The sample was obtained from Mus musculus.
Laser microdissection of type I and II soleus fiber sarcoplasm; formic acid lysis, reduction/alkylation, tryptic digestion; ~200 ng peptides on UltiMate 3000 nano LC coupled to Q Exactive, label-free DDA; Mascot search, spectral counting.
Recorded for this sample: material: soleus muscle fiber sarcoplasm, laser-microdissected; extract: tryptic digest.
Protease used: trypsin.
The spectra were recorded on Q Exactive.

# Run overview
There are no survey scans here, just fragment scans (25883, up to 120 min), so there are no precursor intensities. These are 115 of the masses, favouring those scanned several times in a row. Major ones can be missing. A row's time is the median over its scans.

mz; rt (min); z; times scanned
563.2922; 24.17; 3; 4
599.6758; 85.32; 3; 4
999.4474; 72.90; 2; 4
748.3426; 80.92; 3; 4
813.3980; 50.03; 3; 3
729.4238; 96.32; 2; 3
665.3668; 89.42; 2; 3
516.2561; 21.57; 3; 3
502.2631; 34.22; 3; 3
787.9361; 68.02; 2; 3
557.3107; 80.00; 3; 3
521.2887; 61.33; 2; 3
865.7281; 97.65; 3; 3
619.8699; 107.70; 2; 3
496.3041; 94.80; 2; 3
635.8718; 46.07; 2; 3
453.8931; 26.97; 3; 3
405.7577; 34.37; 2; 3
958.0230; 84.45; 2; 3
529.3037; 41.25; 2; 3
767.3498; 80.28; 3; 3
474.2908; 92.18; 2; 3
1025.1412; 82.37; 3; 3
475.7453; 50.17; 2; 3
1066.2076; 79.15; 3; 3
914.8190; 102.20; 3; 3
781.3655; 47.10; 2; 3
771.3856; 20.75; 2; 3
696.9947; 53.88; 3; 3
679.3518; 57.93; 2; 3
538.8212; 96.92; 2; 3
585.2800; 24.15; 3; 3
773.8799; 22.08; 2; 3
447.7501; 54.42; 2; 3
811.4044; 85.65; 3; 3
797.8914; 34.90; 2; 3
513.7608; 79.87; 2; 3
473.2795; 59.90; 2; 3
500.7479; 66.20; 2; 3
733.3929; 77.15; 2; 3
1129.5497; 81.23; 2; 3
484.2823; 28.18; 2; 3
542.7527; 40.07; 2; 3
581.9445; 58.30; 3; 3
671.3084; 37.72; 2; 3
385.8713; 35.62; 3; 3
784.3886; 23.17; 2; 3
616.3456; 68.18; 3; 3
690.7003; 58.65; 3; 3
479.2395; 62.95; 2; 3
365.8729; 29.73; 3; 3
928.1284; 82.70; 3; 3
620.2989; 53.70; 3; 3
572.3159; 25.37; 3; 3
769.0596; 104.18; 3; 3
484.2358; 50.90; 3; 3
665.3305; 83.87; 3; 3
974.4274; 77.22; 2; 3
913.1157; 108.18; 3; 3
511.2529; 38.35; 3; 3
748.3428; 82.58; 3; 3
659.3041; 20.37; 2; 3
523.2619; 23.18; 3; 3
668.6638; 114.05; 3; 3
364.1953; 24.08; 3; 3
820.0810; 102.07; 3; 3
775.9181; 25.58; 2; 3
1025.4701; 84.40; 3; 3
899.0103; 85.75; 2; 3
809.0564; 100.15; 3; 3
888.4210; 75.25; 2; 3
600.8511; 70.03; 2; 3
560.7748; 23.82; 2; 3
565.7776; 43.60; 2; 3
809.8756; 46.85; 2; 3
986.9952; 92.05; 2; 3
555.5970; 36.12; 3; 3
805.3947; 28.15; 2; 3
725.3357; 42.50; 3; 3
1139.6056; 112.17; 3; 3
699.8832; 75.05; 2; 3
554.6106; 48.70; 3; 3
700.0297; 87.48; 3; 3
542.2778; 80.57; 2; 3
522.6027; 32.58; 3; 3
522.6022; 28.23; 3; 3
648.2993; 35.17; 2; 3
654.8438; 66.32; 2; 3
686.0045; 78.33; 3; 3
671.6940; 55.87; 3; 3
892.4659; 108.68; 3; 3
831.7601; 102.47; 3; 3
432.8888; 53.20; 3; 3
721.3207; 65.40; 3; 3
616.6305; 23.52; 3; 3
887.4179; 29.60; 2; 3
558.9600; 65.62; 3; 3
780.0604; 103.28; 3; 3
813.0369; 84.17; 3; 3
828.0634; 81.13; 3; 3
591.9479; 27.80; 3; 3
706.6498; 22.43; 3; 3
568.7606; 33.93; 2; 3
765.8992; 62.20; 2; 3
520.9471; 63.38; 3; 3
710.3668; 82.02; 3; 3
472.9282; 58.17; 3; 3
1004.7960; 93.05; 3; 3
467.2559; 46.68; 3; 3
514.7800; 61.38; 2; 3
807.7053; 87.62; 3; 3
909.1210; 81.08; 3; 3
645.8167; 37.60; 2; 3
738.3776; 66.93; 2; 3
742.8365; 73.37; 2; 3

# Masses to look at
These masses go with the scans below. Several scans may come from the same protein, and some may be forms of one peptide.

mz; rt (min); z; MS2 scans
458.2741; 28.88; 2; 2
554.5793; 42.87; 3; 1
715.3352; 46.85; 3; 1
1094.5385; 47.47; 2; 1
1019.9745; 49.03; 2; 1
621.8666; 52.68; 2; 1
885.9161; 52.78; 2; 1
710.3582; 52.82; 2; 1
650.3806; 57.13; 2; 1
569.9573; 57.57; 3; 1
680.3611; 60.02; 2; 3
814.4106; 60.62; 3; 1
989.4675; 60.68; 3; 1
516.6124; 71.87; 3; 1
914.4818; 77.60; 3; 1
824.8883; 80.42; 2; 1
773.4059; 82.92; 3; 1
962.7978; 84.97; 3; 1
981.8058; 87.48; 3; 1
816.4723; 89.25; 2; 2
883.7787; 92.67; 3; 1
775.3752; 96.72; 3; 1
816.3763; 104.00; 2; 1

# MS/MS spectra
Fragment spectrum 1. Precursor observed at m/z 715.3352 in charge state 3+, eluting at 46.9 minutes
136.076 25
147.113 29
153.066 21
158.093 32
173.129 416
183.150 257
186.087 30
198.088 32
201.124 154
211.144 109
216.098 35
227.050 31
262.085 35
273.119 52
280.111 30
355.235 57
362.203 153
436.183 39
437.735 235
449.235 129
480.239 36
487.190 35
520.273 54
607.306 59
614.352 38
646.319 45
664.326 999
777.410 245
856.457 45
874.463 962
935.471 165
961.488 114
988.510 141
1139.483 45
Rank 1: SLSGQYSC(cam)TATNPIGSASSGAK
Estimated confidence: 90%
Fragment assignments:
136.076 25 Y immonium
147.113 29 y1
153.066 21 unknown
158.093 32 GQ-CO internal
173.129 416 a2
183.150 257 PI-CO internal
186.087 30 GQ internal
198.088 32 TN-H2O internal
201.124 154 b2
211.144 109 PI internal
216.098 35 TN internal
227.050 31 unknown
262.085 35 C(cam)T internal
273.119 52 SGQ internal
280.111 30 unknown
355.235 57 unknown
362.203 153 y4
436.183 39 SGQY internal
437.735 235 y10^2
449.235 129 y5
480.239 36 unknown
487.190 35 unknown
520.273 54 y6
607.306 59 y7
614.352 38 unknown
646.319 45 y8-H2O
664.326 999 y8
777.410 245 y9
856.457 45 y10-H2O
874.463 962 y10
935.471 165 unknown
961.488 114 unknown
988.510 141 y11
1139.483 45 unknown

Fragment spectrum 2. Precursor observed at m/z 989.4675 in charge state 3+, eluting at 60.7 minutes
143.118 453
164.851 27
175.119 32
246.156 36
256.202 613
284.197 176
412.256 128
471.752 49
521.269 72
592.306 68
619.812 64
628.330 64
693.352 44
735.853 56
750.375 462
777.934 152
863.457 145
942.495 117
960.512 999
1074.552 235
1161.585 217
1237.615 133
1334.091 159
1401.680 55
Rank 1: (cam)-ILQTDLSHSGQYSC(cam)SASNPLGTASSTAR
Estimated confidence: 75%
Fragment assignments:
143.118 453 a1
164.851 27 unknown
175.119 32 y1
246.156 36 y2
256.202 613 a2
284.197 176 b2
412.256 128 b3
471.752 49 y10-H2O^2
521.269 72 y5
592.306 68 y6
619.812 64 unknown
628.330 64 b5
693.352 44 y7
735.853 56 b13-NH3^2
750.375 462 y8
777.934 152 unknown
863.457 145 y9
942.495 117 y10-H2O
960.512 999 y10
1074.552 235 y11
1161.585 217 y12
1237.615 133 b11
1334.091 159 unknown
1401.680 55 unknown

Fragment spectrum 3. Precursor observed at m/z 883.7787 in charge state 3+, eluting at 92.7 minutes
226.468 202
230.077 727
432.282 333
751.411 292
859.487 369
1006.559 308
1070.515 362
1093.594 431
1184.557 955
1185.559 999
Rank 1: (cam)-DGVLLRDDENLQMSFVDNVATLK
Estimated confidence: 35%
Fragment assignments:
226.468 202 unknown
230.077 727 b2
432.282 333 y4
751.411 292 unknown
859.487 369 y8
1006.559 308 y9
1070.515 362 b9
1093.594 431 y10
1184.557 955 b10
1185.559 999 b10 M+1

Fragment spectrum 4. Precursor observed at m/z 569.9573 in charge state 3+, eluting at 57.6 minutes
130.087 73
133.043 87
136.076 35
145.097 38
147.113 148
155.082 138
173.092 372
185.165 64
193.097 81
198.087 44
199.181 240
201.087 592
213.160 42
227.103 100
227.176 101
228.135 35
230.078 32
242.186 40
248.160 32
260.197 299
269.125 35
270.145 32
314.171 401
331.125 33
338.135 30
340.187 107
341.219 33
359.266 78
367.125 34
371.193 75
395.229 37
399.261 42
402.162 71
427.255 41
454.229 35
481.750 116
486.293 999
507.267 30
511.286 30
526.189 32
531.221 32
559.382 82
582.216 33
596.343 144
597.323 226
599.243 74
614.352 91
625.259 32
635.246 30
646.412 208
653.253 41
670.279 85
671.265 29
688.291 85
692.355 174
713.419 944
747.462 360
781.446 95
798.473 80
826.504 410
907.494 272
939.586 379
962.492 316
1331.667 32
Rank 1: ATNDAGSALC(cam)TSSIVIK
Estimated confidence: 99%
Fragment assignments:
130.087 73 y1-NH3
133.043 87 C(cam) immonium
136.076 35 unknown
145.097 38 a2
147.113 148 y1
155.082 138 b2-H2O
173.092 372 b2
185.165 64 unknown
193.097 81 unknown
198.087 44 unknown
199.181 240 unknown
201.087 592 unknown
213.160 42 unknown
227.103 100 unknown
227.176 101 unknown
228.135 35 unknown
230.078 32 unknown
242.186 40 y2-H2O
248.160 32 unknown
260.197 299 y2
269.125 35 b3-H2O
270.145 32 unknown
314.171 401 unknown
331.125 33 TND internal
338.135 30 unknown
340.187 107 unknown
341.219 33 unknown
359.266 78 y3
367.125 34 unknown
371.193 75 unknown
395.229 37 unknown
399.261 42 unknown
402.162 71 b4
427.255 41 unknown
454.229 35 unknown
481.750 116 unknown
486.293 999 unknown
507.267 30 unknown
511.286 30 unknown
526.189 32 unknown
531.221 32 unknown
559.382 82 y5
582.216 33 unknown
596.343 144 unknown
597.323 226 unknown
599.243 74 b7-H2O
614.352 91 unknown
625.259 32 unknown
635.246 30 unknown
646.412 208 y6
653.253 41 unknown
670.279 85 b8-H2O
671.265 29 b8-NH3
688.291 85 b8
692.355 174 unknown
713.419 944 unknown
747.462 360 y7
781.446 95 unknown
798.473 80 unknown
826.504 410 unknown
907.494 272 y8
939.586 379 unknown
962.492 316 unknown
1331.667 32 unknown

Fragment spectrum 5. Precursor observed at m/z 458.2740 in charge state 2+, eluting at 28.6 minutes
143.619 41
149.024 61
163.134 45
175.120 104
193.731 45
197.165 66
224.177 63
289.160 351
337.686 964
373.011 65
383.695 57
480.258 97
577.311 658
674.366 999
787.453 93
Rank 1: KLPPSFAR
Estimated confidence: 99%
Fragment assignments:
143.619 41 unknown
149.024 61 unknown
163.134 45 unknown
175.120 104 y1
193.731 45 unknown
197.165 66 unknown
224.177 63 b2-H2O
289.160 351 y5^2
337.686 964 y6^2
373.011 65 unknown
383.695 57 unknown
480.258 97 y4
577.311 658 y5
674.366 999 y6
787.453 93 y7

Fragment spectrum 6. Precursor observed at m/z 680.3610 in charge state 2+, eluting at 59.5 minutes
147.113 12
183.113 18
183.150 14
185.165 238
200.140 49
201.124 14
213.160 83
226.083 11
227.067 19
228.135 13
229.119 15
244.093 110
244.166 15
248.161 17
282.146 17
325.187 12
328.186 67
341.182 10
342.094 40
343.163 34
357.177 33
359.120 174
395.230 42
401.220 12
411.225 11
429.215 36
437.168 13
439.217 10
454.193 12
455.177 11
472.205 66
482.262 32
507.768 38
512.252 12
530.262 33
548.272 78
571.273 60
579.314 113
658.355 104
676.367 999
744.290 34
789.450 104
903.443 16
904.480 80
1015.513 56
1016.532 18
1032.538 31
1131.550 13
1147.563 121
Rank 1: VLDQDIPPSFTK
Estimated confidence: 99%
Fragment assignments:
147.113 12 y1
183.113 18 unknown
183.150 14 unknown
185.165 238 a2
200.140 49 unknown
201.124 14 LD-CO internal
213.160 83 b2
226.083 11 unknown
227.067 19 unknown
228.135 13 unknown
229.119 15 LD internal
244.093 110 DQ internal
244.166 15 unknown
248.161 17 y2
282.146 17 PPS internal
325.187 12 unknown
328.186 67 b3
341.182 10 unknown
342.094 40 unknown
343.163 34 unknown
357.177 33 LDQ internal
359.120 174 DQD internal
395.230 42 y3
401.220 12 unknown
411.225 11 unknown
429.215 36 PPSF internal
437.168 13 unknown
439.217 10 b4-NH3
454.193 12 unknown
455.177 11 unknown
472.205 66 LDQD internal
482.262 32 y4
507.768 38 y9-H2O^2
512.252 12 unknown
530.262 33 PPSFT internal
548.272 78 unknown
571.273 60 b5
579.314 113 y5
658.355 104 y6-H2O
676.367 999 y6
744.290 34 unknown
789.450 104 y7
903.443 16 unknown
904.480 80 y8
1015.513 56 y9-NH3
1016.532 18 unknown
1032.538 31 y9
1131.550 13 unknown
1147.563 121 y10

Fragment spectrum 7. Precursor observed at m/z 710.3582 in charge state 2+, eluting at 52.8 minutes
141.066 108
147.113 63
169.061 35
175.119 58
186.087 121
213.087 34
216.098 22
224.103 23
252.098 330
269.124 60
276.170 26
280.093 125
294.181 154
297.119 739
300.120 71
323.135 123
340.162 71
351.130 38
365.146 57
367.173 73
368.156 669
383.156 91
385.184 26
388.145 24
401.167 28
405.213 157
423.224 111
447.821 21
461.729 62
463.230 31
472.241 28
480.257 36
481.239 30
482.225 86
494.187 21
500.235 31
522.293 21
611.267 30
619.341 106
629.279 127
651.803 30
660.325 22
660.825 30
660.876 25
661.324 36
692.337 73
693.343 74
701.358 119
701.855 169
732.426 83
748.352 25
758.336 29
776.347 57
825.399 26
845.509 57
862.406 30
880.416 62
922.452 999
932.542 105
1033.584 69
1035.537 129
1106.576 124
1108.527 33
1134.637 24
Rank 1: (cam)-QQAIPDSTVEFK
Estimated confidence: 40%
Fragment assignments:
141.066 108 unknown
147.113 63 y1
169.061 35 unknown
175.119 58 unknown
186.087 121 b1
213.087 34 PD internal
216.098 22 unknown
224.103 23 unknown
252.098 330 unknown
269.124 60 unknown
276.170 26 y2-H2O
280.093 125 unknown
294.181 154 y2
297.119 739 b2-NH3
300.120 71 PDS internal
323.135 123 unknown
340.162 71 unknown
351.130 38 unknown
365.146 57 unknown
367.173 73 b3-H2O
368.156 669 b3-NH3
383.156 91 unknown
385.184 26 b3
388.145 24 unknown
401.167 28 PDST internal
405.213 157 y3-H2O
423.224 111 y3
447.821 21 unknown
461.729 62 y8^2
463.230 31 unknown
472.241 28 unknown
480.257 36 b4-H2O
481.239 30 b4-NH3
482.225 86 unknown
494.187 21 unknown
500.235 31 PDSTV internal
522.293 21 y4
611.267 30 unknown
619.341 106 unknown
629.279 127 PDSTVE internal
651.803 30 unknown
660.325 22 unknown
660.825 30 unknown
660.876 25 unknown
661.324 36 unknown
692.337 73 b6-H2O
693.343 74 y6-NH3
701.358 119 precursor-H2O^2
701.855 169 precursor-H2O^2 M+1
732.426 83 unknown
748.352 25 unknown
758.336 29 unknown
776.347 57 unknown
825.399 26 y7
845.509 57 unknown
862.406 30 unknown
880.416 62 b8-H2O
922.452 999 y8
932.542 105 unknown
1033.584 69 unknown
1035.537 129 y9
1106.576 124 y10
1108.527 33 b10-H2O
1134.637 24 unknown

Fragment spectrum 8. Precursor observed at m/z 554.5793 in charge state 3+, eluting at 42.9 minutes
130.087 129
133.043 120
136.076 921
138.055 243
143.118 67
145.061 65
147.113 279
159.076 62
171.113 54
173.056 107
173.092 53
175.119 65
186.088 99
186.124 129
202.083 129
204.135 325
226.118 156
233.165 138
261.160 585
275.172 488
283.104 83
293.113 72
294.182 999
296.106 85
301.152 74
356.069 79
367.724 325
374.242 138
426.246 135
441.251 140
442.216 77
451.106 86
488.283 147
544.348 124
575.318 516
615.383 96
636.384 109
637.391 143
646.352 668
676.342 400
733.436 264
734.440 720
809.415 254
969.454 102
Rank 1: GDAGQYTC(cam)YASNVAGK
Estimated confidence: 99%
Fragment assignments:
130.087 129 y1-NH3
133.043 120 C(cam) immonium
136.076 921 Y immonium
138.055 243 unknown
143.118 67 VA-CO internal
145.061 65 a2
147.113 279 y1
159.076 62 AS internal
171.113 54 VA internal
173.056 107 b2
173.092 53 unknown
175.119 65 unknown
186.088 99 GQ internal
186.124 129 y2-H2O
202.083 129 SN internal
204.135 325 y2
226.118 156 unknown
233.165 138 unknown
261.160 585 unknown
275.172 488 y3
283.104 83 b4-H2O
293.113 72 unknown
294.182 999 unknown
296.106 85 unknown
301.152 74 SNV internal
356.069 79 unknown
367.724 325 unknown
374.242 138 y4
426.246 135 unknown
441.251 140 unknown
442.216 77 unknown
451.106 86 unknown
488.283 147 y5
544.348 124 unknown
575.318 516 y6
615.383 96 unknown
636.384 109 unknown
637.391 143 unknown
646.352 668 y7
676.342 400 unknown
733.436 264 unknown
734.440 720 unknown
809.415 254 y8
969.454 102 y9

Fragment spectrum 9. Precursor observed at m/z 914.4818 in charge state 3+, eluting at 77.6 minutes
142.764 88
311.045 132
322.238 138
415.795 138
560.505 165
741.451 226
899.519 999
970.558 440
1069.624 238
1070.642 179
Rank 1: SVDVTEKDPVTLEC(cam)VVAGTPELK(fo)VK
Estimated confidence: 35%
Fragment assignments:
142.764 88 unknown
311.045 132 unknown
322.238 138 unknown
415.795 138 unknown
560.505 165 unknown
741.451 226 y6
899.519 999 y8
970.558 440 y9
1069.624 238 y10
1070.642 179 unknown

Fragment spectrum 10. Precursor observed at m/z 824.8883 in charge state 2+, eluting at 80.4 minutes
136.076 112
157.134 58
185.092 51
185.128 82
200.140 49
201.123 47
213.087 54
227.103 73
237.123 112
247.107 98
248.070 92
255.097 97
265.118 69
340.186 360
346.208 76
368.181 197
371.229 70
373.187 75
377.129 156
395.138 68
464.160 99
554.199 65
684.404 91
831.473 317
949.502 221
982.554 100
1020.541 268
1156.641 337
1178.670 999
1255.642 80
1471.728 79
Rank 1: C(cam)SFSFASGTAMLELK
Estimated confidence: 90%
Fragment assignments:
136.076 112 unknown
157.134 58 unknown
185.092 51 unknown
185.128 82 unknown
200.140 49 unknown
201.123 47 unknown
213.087 54 unknown
227.103 73 unknown
237.123 112 unknown
247.107 98 unknown
248.070 92 b2
255.097 97 unknown
265.118 69 unknown
340.186 360 unknown
346.208 76 unknown
368.181 197 unknown
371.229 70 y3-H2O
373.187 75 unknown
377.129 156 b3-H2O
395.138 68 b3
464.160 99 b4-H2O
554.199 65 unknown
684.404 91 unknown
831.473 317 unknown
949.502 221 y9
982.554 100 unknown
1020.541 268 y10
1156.641 337 unknown
1178.670 999 unknown
1255.642 80 unknown
1471.728 79 y14-NH3

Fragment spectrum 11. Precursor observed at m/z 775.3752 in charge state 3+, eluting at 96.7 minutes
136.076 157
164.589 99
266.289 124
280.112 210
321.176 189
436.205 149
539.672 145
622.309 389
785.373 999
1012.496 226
Rank 1: C(cam)FIGLEGSTSFLNLYSVDSSK
Estimated confidence: 90%
Fragment assignments:
136.076 157 Y immonium
164.589 99 unknown
266.289 124 unknown
280.112 210 a2
321.176 189 y3
436.205 149 y4
539.672 145 unknown
622.309 389 y6
785.373 999 y7
1012.496 226 y9

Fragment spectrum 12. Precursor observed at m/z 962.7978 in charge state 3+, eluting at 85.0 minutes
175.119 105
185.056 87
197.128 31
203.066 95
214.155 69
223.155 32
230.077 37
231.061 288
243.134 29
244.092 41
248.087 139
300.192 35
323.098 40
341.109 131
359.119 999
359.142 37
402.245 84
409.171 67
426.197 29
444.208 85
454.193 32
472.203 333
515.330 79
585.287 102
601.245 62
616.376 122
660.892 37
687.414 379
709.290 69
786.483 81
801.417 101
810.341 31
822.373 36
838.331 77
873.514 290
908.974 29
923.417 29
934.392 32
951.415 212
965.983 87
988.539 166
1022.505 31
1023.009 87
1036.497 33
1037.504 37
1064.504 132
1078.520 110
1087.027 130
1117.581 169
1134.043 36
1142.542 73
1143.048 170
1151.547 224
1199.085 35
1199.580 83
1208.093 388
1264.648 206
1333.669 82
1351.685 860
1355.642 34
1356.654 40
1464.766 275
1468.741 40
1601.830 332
Rank 1: DDQILEENDNVHISFEDSVATLQVR
Estimated confidence: 99%
Fragment assignments:
175.119 105 y1
185.056 87 unknown
197.128 31 unknown
203.066 95 a2
214.155 69 unknown
223.155 32 unknown
230.077 37 ND internal
231.061 288 b2
243.134 29 LE internal
244.092 41 DQ internal
248.087 139 unknown
300.192 35 unknown
323.098 40 unknown
341.109 131 b3-H2O
359.119 999 b3
359.142 37 unknown
402.245 84 y3
409.171 67 unknown
426.197 29 unknown
444.208 85 a4
454.193 32 b4-H2O
472.203 333 b4
515.330 79 y4
585.287 102 b5
601.245 62 unknown
616.376 122 y5
660.892 37 unknown
687.414 379 y6
709.290 69 unknown
786.483 81 y7
801.417 101 y14^2
810.341 31 unknown
822.373 36 unknown
838.331 77 unknown
873.514 290 y8
908.974 29 unknown
923.417 29 unknown
934.392 32 unknown
951.415 212 unknown
965.983 87 unknown
988.539 166 y9
1022.505 31 y18^2
1023.009 87 unknown
1036.497 33 unknown
1037.504 37 unknown
1064.504 132 unknown
1078.520 110 y19-NH3^2
1087.027 130 y19^2
1117.581 169 y10
1134.043 36 unknown
1142.542 73 y20-H2O^2
1143.048 170 y20-H2O^2 M+1
1151.547 224 y20^2
1199.085 35 y21-H2O^2
1199.580 83 y21-NH3^2
1208.093 388 y21^2
1264.648 206 y11
1333.669 82 y12-H2O
1351.685 860 y12
1355.642 34 unknown
1356.654 40 unknown
1464.766 275 y13
1468.741 40 unknown
1601.830 332 y14

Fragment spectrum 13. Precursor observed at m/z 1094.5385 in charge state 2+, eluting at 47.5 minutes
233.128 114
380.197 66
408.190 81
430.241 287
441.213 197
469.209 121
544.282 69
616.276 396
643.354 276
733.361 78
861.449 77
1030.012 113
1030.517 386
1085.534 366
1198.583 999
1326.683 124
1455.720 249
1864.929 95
Rank 1: EPPYFVEKPQSQDVNPGTR
Estimated confidence: 90%
Fragment assignments:
233.128 114 unknown
380.197 66 unknown
408.190 81 PYF internal
430.241 287 y4
441.213 197 PQSQ internal
469.209 121 b4-H2O
544.282 69 y5
616.276 396 b5-H2O
643.354 276 y6
733.361 78 b6
861.449 77 unknown
1030.012 113 y18^2
1030.517 386 unknown
1085.534 366 precursor-H2O^2
1198.583 999 y11
1326.683 124 y12
1455.720 249 y13
1864.929 95 y16

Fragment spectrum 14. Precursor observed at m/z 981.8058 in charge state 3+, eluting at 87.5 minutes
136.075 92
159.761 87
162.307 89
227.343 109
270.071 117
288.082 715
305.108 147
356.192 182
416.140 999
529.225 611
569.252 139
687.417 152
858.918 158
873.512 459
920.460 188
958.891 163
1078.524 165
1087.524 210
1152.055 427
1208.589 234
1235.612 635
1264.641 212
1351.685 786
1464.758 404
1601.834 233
Rank 1: (cam)-DDQILEENDNVHISFEDSVATLQVR
Estimated confidence: 40%
Fragment assignments:
136.075 92 unknown
159.761 87 unknown
162.307 89 unknown
227.343 109 unknown
270.071 117 b2-H2O
288.082 715 b2
305.108 147 unknown
356.192 182 unknown
416.140 999 b3
529.225 611 b4
569.252 139 unknown
687.417 152 y6
858.918 158 unknown
873.512 459 y8
920.460 188 unknown
958.891 163 unknown
1078.524 165 y19-NH3^2
1087.524 210 unknown
1152.055 427 unknown
1208.589 234 unknown
1235.612 635 unknown
1264.641 212 y11
1351.685 786 y12
1464.758 404 y13
1601.834 233 y14

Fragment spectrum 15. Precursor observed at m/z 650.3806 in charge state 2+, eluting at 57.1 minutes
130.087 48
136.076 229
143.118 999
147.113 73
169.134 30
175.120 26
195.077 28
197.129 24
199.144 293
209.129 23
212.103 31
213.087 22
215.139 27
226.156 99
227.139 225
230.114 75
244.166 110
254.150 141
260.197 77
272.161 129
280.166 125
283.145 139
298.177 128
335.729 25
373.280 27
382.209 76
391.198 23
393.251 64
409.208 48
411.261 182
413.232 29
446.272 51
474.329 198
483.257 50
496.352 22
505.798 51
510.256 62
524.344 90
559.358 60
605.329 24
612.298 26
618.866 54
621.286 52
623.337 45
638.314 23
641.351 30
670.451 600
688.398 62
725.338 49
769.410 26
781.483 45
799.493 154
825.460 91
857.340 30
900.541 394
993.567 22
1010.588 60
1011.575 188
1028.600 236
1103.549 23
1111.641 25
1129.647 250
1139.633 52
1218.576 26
Rank 1: (cam)-LTQTEPVTLIK
Estimated confidence: 80%
Fragment assignments:
130.087 48 y1-NH3
136.076 229 unknown
143.118 999 a1
147.113 73 y1
169.134 30 PV-CO internal
175.120 26 unknown
195.077 28 unknown
197.129 24 PV internal
199.144 293 unknown
209.129 23 unknown
212.103 31 TQ-H2O internal
213.087 22 unknown
215.139 27 TL internal
226.156 99 unknown
227.139 225 unknown
230.114 75 TQ internal
244.166 110 a2
254.150 141 b2-H2O
260.197 77 y2
272.161 129 b2
280.166 125 PVT-H2O internal
283.145 139 unknown
298.177 128 PVT internal
335.729 25 y6^2
373.280 27 y3
382.209 76 b3-H2O
391.198 23 unknown
393.251 64 unknown
409.208 48 unknown
411.261 182 PVTL internal
413.232 29 unknown
446.272 51 unknown
474.329 198 y4
483.257 50 b4-H2O
496.352 22 unknown
505.798 51 y9-H2O^2
510.256 62 unknown
524.344 90 PVTLI internal
559.358 60 unknown
605.329 24 unknown
612.298 26 b5-H2O
618.866 54 unknown
621.286 52 unknown
623.337 45 unknown
638.314 23 unknown
641.351 30 unknown
670.451 600 y6
688.398 62 unknown
725.338 49 unknown
769.410 26 unknown
781.483 45 y7-H2O
799.493 154 y7
825.460 91 unknown
857.340 30 unknown
900.541 394 y8
993.567 22 unknown
1010.588 60 y9-H2O
1011.575 188 y9-NH3
1028.600 236 y9
1103.549 23 unknown
1111.641 25 y10-H2O
1129.647 250 y10
1139.633 52 unknown
1218.576 26 unknown

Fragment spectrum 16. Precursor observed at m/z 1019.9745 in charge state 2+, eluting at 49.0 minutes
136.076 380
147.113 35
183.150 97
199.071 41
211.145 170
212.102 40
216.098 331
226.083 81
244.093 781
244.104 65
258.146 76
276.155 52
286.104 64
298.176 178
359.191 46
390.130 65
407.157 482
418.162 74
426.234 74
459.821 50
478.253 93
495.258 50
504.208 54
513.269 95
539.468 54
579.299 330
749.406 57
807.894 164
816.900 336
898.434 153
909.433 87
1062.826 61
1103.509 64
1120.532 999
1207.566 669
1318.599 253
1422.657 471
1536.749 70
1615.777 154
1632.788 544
Rank 1: NEYPLSQSPNC(cam)GITTTEK
Estimated confidence: 99%
Fragment assignments:
136.076 380 Y immonium
147.113 35 y1
183.150 97 PL-CO internal
199.071 41 unknown
211.145 170 PL internal
212.102 40 PN internal
216.098 331 a2
226.083 81 b2-H2O
244.093 781 b2
244.104 65 unknown
258.146 76 y2-H2O
276.155 52 y2
286.104 64 unknown
298.176 178 PLS internal
359.191 46 y3-H2O
390.130 65 b3-NH3
407.157 482 b3
418.162 74 unknown
426.234 74 PLSQ internal
459.821 50 unknown
478.253 93 y4
495.258 50 unknown
504.208 54 b4
513.269 95 PLSQS internal
539.468 54 unknown
579.299 330 y5
749.406 57 y7
807.894 164 y15-H2O^2
816.900 336 y15^2
898.434 153 y16^2
909.433 87 y8
1062.826 61 unknown
1103.509 64 y10-NH3
1120.532 999 y10
1207.566 669 y11
1318.599 253 y12-NH3
1422.657 471 y13
1536.749 70 unknown
1615.777 154 y15-NH3
1632.788 544 y15

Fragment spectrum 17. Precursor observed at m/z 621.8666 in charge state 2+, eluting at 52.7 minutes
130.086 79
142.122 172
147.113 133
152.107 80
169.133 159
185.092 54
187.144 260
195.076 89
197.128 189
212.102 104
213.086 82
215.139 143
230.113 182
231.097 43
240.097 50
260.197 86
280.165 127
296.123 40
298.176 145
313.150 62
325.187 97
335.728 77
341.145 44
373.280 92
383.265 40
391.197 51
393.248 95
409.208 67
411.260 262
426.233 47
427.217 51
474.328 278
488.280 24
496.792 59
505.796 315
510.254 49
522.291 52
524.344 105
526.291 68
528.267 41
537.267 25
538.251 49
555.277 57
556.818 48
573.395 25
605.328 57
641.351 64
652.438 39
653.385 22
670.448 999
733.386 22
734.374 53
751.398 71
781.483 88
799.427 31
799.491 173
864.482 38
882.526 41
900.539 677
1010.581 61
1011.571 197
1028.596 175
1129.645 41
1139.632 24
Rank 1: LTQTEPVTLIK
Estimated confidence: 99%
Fragment assignments:
130.086 79 y1-NH3
142.122 172 unknown
147.113 133 y1
152.107 80 unknown
169.133 159 unknown
185.092 54 unknown
187.144 260 a2
195.076 89 unknown
197.128 189 b2-H2O
212.102 104 TQ-H2O internal
213.086 82 TE-H2O internal
215.139 143 b2
230.113 182 TQ internal
231.097 43 TE internal
240.097 50 unknown
260.197 86 y2
280.165 127 PVT-H2O internal
296.123 40 unknown
298.176 145 PVT internal
313.150 62 unknown
325.187 97 b3-H2O
335.728 77 y6^2
341.145 44 unknown
373.280 92 y3
383.265 40 unknown
391.197 51 unknown
393.248 95 unknown
409.208 67 unknown
411.260 262 PVTL internal
426.233 47 b4-H2O
427.217 51 b4-NH3
474.328 278 y4
488.280 24 unknown
496.792 59 unknown
505.796 315 y9-H2O^2
510.254 49 unknown
522.291 52 unknown
524.344 105 PVTLI internal
526.291 68 unknown
528.267 41 unknown
537.267 25 unknown
538.251 49 unknown
555.277 57 b5-H2O
556.818 48 y10-NH3^2
573.395 25 y5
605.328 57 unknown
641.351 64 unknown
652.438 39 y6-H2O
653.385 22 unknown
670.448 999 y6
733.386 22 unknown
734.374 53 unknown
751.398 71 b7-H2O
781.483 88 y7-H2O
799.427 31 unknown
799.491 173 y7
864.482 38 unknown
882.526 41 y8-H2O
900.539 677 y8
1010.581 61 y9-H2O
1011.571 197 y9-NH3
1028.596 175 y9
1129.645 41 y10
1139.632 24 unknown

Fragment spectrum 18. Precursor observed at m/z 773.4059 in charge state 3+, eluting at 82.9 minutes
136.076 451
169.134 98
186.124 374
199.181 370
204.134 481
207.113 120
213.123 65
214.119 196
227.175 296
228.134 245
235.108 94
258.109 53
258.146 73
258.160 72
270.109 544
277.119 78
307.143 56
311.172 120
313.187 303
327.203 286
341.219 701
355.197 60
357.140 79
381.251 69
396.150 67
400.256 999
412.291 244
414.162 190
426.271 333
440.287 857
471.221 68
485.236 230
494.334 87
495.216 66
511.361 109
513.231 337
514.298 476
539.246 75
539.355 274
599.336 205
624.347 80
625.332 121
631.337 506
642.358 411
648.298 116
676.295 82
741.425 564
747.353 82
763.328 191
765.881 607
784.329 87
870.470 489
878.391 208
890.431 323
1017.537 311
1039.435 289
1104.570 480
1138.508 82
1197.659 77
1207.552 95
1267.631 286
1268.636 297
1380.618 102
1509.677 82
Rank 1: IINVVPGDSGVYSFEVQNPVGK
Estimated confidence: 99%
Fragment assignments:
136.076 451 Y immonium
169.134 98 unknown
186.124 374 y2-H2O
199.181 370 a2
204.134 481 y2
207.113 120 SF-CO internal
213.123 65 unknown
214.119 196 NV internal
227.175 296 b2
228.134 245 IN internal
235.108 94 SF internal
258.109 53 unknown
258.146 73 unknown
258.160 72 unknown
270.109 544 PGD internal
277.119 78 FE internal
307.143 56 unknown
311.172 120 NPV internal
313.187 303 NVV internal
327.203 286 INV internal
341.219 701 b3
355.197 60 unknown
357.140 79 PGDS internal
381.251 69 unknown
396.150 67 unknown
400.256 999 y4
412.291 244 a4
414.162 190 PGDSG internal
426.271 333 INVV internal
440.287 857 b4
471.221 68 EVQN internal
485.236 230 unknown
494.334 87 unknown
495.216 66 unknown
511.361 109 a5
513.231 337 PGDSGV internal
514.298 476 y5
539.246 75 unknown
539.355 274 b5
599.336 205 unknown
624.347 80 unknown
625.332 121 y6-NH3
631.337 506 unknown
642.358 411 y6
648.298 116 unknown
676.295 82 unknown
741.425 564 y7
747.353 82 unknown
763.328 191 unknown
765.881 607 unknown
784.329 87 unknown
870.470 489 y8
878.391 208 unknown
890.431 323 y17^2
1017.537 311 y9
1039.435 289 unknown
1104.570 480 y10
1138.508 82 unknown
1197.659 77 unknown
1207.552 95 unknown
1267.631 286 y11
1268.636 297 y11 M+1
1380.618 102 unknown
1509.677 82 unknown

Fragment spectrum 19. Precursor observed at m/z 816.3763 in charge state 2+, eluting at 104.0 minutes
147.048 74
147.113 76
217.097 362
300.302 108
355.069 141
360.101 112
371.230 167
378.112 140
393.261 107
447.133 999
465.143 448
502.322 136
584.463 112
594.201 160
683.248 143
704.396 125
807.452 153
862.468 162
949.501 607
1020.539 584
Relative to scan 10, this peptide measures about 17.02 Da lighter. Shared peaks include that scan's y9 and y10. Moved by the same mass: scan 10's b3 to 378.112.
Rank 1: C(pyrocam)SFSFASGTAMLELK
Estimated confidence: 70%
Fragment assignments:
147.048 74 unknown
147.113 76 y1
217.097 362 unknown
300.302 108 unknown
355.069 141 unknown
360.101 112 b3-H2O
371.230 167 y3-H2O
378.112 140 b3
393.261 107 unknown
447.133 999 b4-H2O
465.143 448 b4
502.322 136 y4
584.463 112 unknown
594.201 160 b5-H2O
683.248 143 b6
704.396 125 y6
807.452 153 unknown
862.468 162 y8
949.501 607 y9
1020.539 584 y10

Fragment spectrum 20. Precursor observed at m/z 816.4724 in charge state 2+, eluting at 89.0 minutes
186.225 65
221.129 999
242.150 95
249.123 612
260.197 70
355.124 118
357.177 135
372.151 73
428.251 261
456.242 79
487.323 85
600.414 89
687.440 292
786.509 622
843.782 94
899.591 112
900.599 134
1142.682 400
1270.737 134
Rank 1: TFLQDQLVSLQVLK
Estimated confidence: 99%
Fragment assignments:
186.225 65 unknown
221.129 999 a2
242.150 95 LQ internal
249.123 612 b2
260.197 70 y2
355.124 118 unknown
357.177 135 LQD internal
372.151 73 QDQ internal
428.251 261 QLVS internal
456.242 79 DQLV internal
487.323 85 y4
600.414 89 y5
687.440 292 y6
786.509 622 y7
843.782 94 unknown
899.591 112 y8
900.599 134 unknown
1142.682 400 y10
1270.737 134 y11

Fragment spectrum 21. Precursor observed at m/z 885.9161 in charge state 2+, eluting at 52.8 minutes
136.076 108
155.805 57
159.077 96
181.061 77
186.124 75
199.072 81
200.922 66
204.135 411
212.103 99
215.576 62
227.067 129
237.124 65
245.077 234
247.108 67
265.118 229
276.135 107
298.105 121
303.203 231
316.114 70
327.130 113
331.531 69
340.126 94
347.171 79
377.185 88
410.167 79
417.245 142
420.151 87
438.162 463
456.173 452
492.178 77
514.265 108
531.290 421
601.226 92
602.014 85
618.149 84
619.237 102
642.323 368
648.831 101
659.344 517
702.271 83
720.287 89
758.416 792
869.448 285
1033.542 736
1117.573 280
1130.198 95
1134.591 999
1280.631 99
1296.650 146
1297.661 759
Rank 1: EDAGTYTFQVQNNVGK
Estimated confidence: 99%
Fragment assignments:
136.076 108 Y immonium
155.805 57 unknown
159.077 96 GT internal
181.061 77 unknown
186.124 75 y2-H2O
199.072 81 unknown
200.922 66 unknown
204.135 411 y2
212.103 99 unknown
215.576 62 unknown
227.067 129 b2-H2O
237.124 65 TY-CO internal
245.077 234 b2
247.108 67 TY-H2O internal
265.118 229 TY internal
276.135 107 FQ internal
298.105 121 b3-H2O
303.203 231 y3
316.114 70 b3
327.130 113 unknown
331.531 69 unknown
340.126 94 unknown
347.171 79 unknown
377.185 88 TFQ internal
410.167 79 unknown
417.245 142 y4
420.151 87 unknown
438.162 463 unknown
456.173 452 b5-H2O
492.178 77 unknown
514.265 108 y5-NH3
531.290 421 y5
601.226 92 unknown
602.014 85 unknown
618.149 84 unknown
619.237 102 b6-H2O
642.323 368 y6-NH3
648.831 101 unknown
659.344 517 y6
702.271 83 unknown
720.287 89 b7-H2O
758.416 792 y7
869.448 285 y8-NH3
1033.542 736 y9
1117.573 280 y10-NH3
1130.198 95 unknown
1134.591 999 y10
1280.631 99 y11-NH3
1296.650 146 unknown
1297.661 759 y11

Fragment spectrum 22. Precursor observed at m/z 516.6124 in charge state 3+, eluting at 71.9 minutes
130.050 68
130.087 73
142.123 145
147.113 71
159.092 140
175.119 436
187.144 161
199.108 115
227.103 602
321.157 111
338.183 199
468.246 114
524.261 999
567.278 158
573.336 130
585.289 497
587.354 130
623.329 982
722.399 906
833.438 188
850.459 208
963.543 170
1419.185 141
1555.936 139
Rank 1: ITGSPEIQVVWYR
Estimated confidence: 99%
Fragment assignments:
130.050 68 unknown
130.087 73 unknown
142.123 145 unknown
147.113 71 unknown
159.092 140 W immonium
175.119 436 y1
187.144 161 a2
199.108 115 PE-CO internal
227.103 602 PE internal
321.157 111 y2-NH3
338.183 199 y2
468.246 114 PEIQ internal
524.261 999 y3
567.278 158 b6-H2O
573.336 130 unknown
585.289 497 b6
587.354 130 unknown
623.329 982 y4
722.399 906 y5
833.438 188 y6-NH3
850.459 208 y6
963.543 170 y7
1419.185 141 unknown
1555.936 139 unknown

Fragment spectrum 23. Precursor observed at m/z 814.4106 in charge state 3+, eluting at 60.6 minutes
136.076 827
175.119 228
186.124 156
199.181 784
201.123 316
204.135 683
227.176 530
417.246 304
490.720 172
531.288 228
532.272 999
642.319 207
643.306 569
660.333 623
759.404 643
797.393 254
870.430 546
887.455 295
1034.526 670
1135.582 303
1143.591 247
Rank 1: ILSVEKEDAGTYTFQVQN(deam)NVGK
Estimated confidence: 80%
Alternatives: ILSVEKEDAGTYTFQVQNN(deam)VGK, 5%
The peaks do not settle the modification site.
Fragment assignments (first sequence):
136.076 827 Y immonium
175.119 228 unknown
186.124 156 y2-H2O
199.181 784 a2
201.123 316 LS internal
204.135 683 y2
227.176 530 b2
417.246 304 y4
490.720 172 unknown
531.288 228 unknown
532.272 999 y5
642.319 207 unknown
643.306 569 y6-NH3
660.333 623 y6
759.404 643 y7
797.393 254 unknown
870.430 546 y8-NH3
887.455 295 y8
1034.526 670 y9
1135.582 303 y10
1143.591 247 b11

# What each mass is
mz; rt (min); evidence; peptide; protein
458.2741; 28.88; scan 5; KLPPSFAR; Ttn
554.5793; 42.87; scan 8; GDAGQYTC(cam)YASNVAGK; Ttn
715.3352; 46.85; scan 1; SLSGQYSC(cam)TATNPIGSASSGAK; Ttn
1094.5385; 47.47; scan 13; EPPYFVEKPQSQDVNPGTR; Ttn
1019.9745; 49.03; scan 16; NEYPLSQSPNC(cam)GITTTEK; Ttn
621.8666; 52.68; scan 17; LTQTEPVTLIK; Ttn
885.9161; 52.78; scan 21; EDAGTYTFQVQNNVGK; Ttn
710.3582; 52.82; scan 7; (cam)-QQAIPDSTVEFK (only a guess); Ttn, if the peptide is right
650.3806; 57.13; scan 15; (cam)-LTQTEPVTLIK (uncertain); Ttn, if the peptide is right
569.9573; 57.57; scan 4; ATNDAGSALC(cam)TSSIVIK; Ttn
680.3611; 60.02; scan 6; VLDQDIPPSFTK; Ttn
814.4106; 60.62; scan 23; ILSVEKEDAGTYTFQVQN(deam)NVGK (site uncertain); Ttn
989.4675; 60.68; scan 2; (cam)-ILQTDLSHSGQYSC(cam)SASNPLGTASSTAR (uncertain); Ttn, if the peptide is right
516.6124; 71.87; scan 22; ITGSPEIQVVWYR; Ttn
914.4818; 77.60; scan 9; SVDVTEKDPVTLEC(cam)VVAGTPELK(fo)VK (only a guess); Ttn, if the peptide is right
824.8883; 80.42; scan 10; C(cam)SFSFASGTAMLELK; Ttn
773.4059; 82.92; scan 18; IINVVPGDSGVYSFEVQNPVGK; Ttn
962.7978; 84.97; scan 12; DDQILEENDNVHISFEDSVATLQVR; Ttn
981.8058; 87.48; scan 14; (cam)-DDQILEENDNVHISFEDSVATLQVR (only a guess); Ttn, if the peptide is right
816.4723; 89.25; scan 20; TFLQDQLVSLQVLK; Ttn
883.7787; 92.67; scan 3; (cam)-DGVLLRDDENLQMSFVDNVATLK (only a guess); Ttn, if the peptide is right
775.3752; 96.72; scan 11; C(cam)FIGLEGSTSFLNLYSVDSSK; Ttn
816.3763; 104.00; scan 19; C(pyrocam)SFSFASGTAMLELK (uncertain); Ttn, if the peptide is right

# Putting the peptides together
- Scans 1, 4, 5, 6, 8, 10, 11, 12, 13, 16, 17, 18, 20, 21, 22 and 23: 16 peptides of Titin (Ttn, A2ASS6). These scans cover residues 5329-5342, 5654-5672, 5972-5996, 6118-6129, 6264-6284, 6335-6347, 6651-6672, 7851-7868, 8001-8008, 8165-8180, 8533-8554, 9010-9031, 9212-9228, 9280-9294 and 9538-9548 of its 35213 residues. Scans 2, 3, 7, 9, 14, 15 and 19 may belong here too.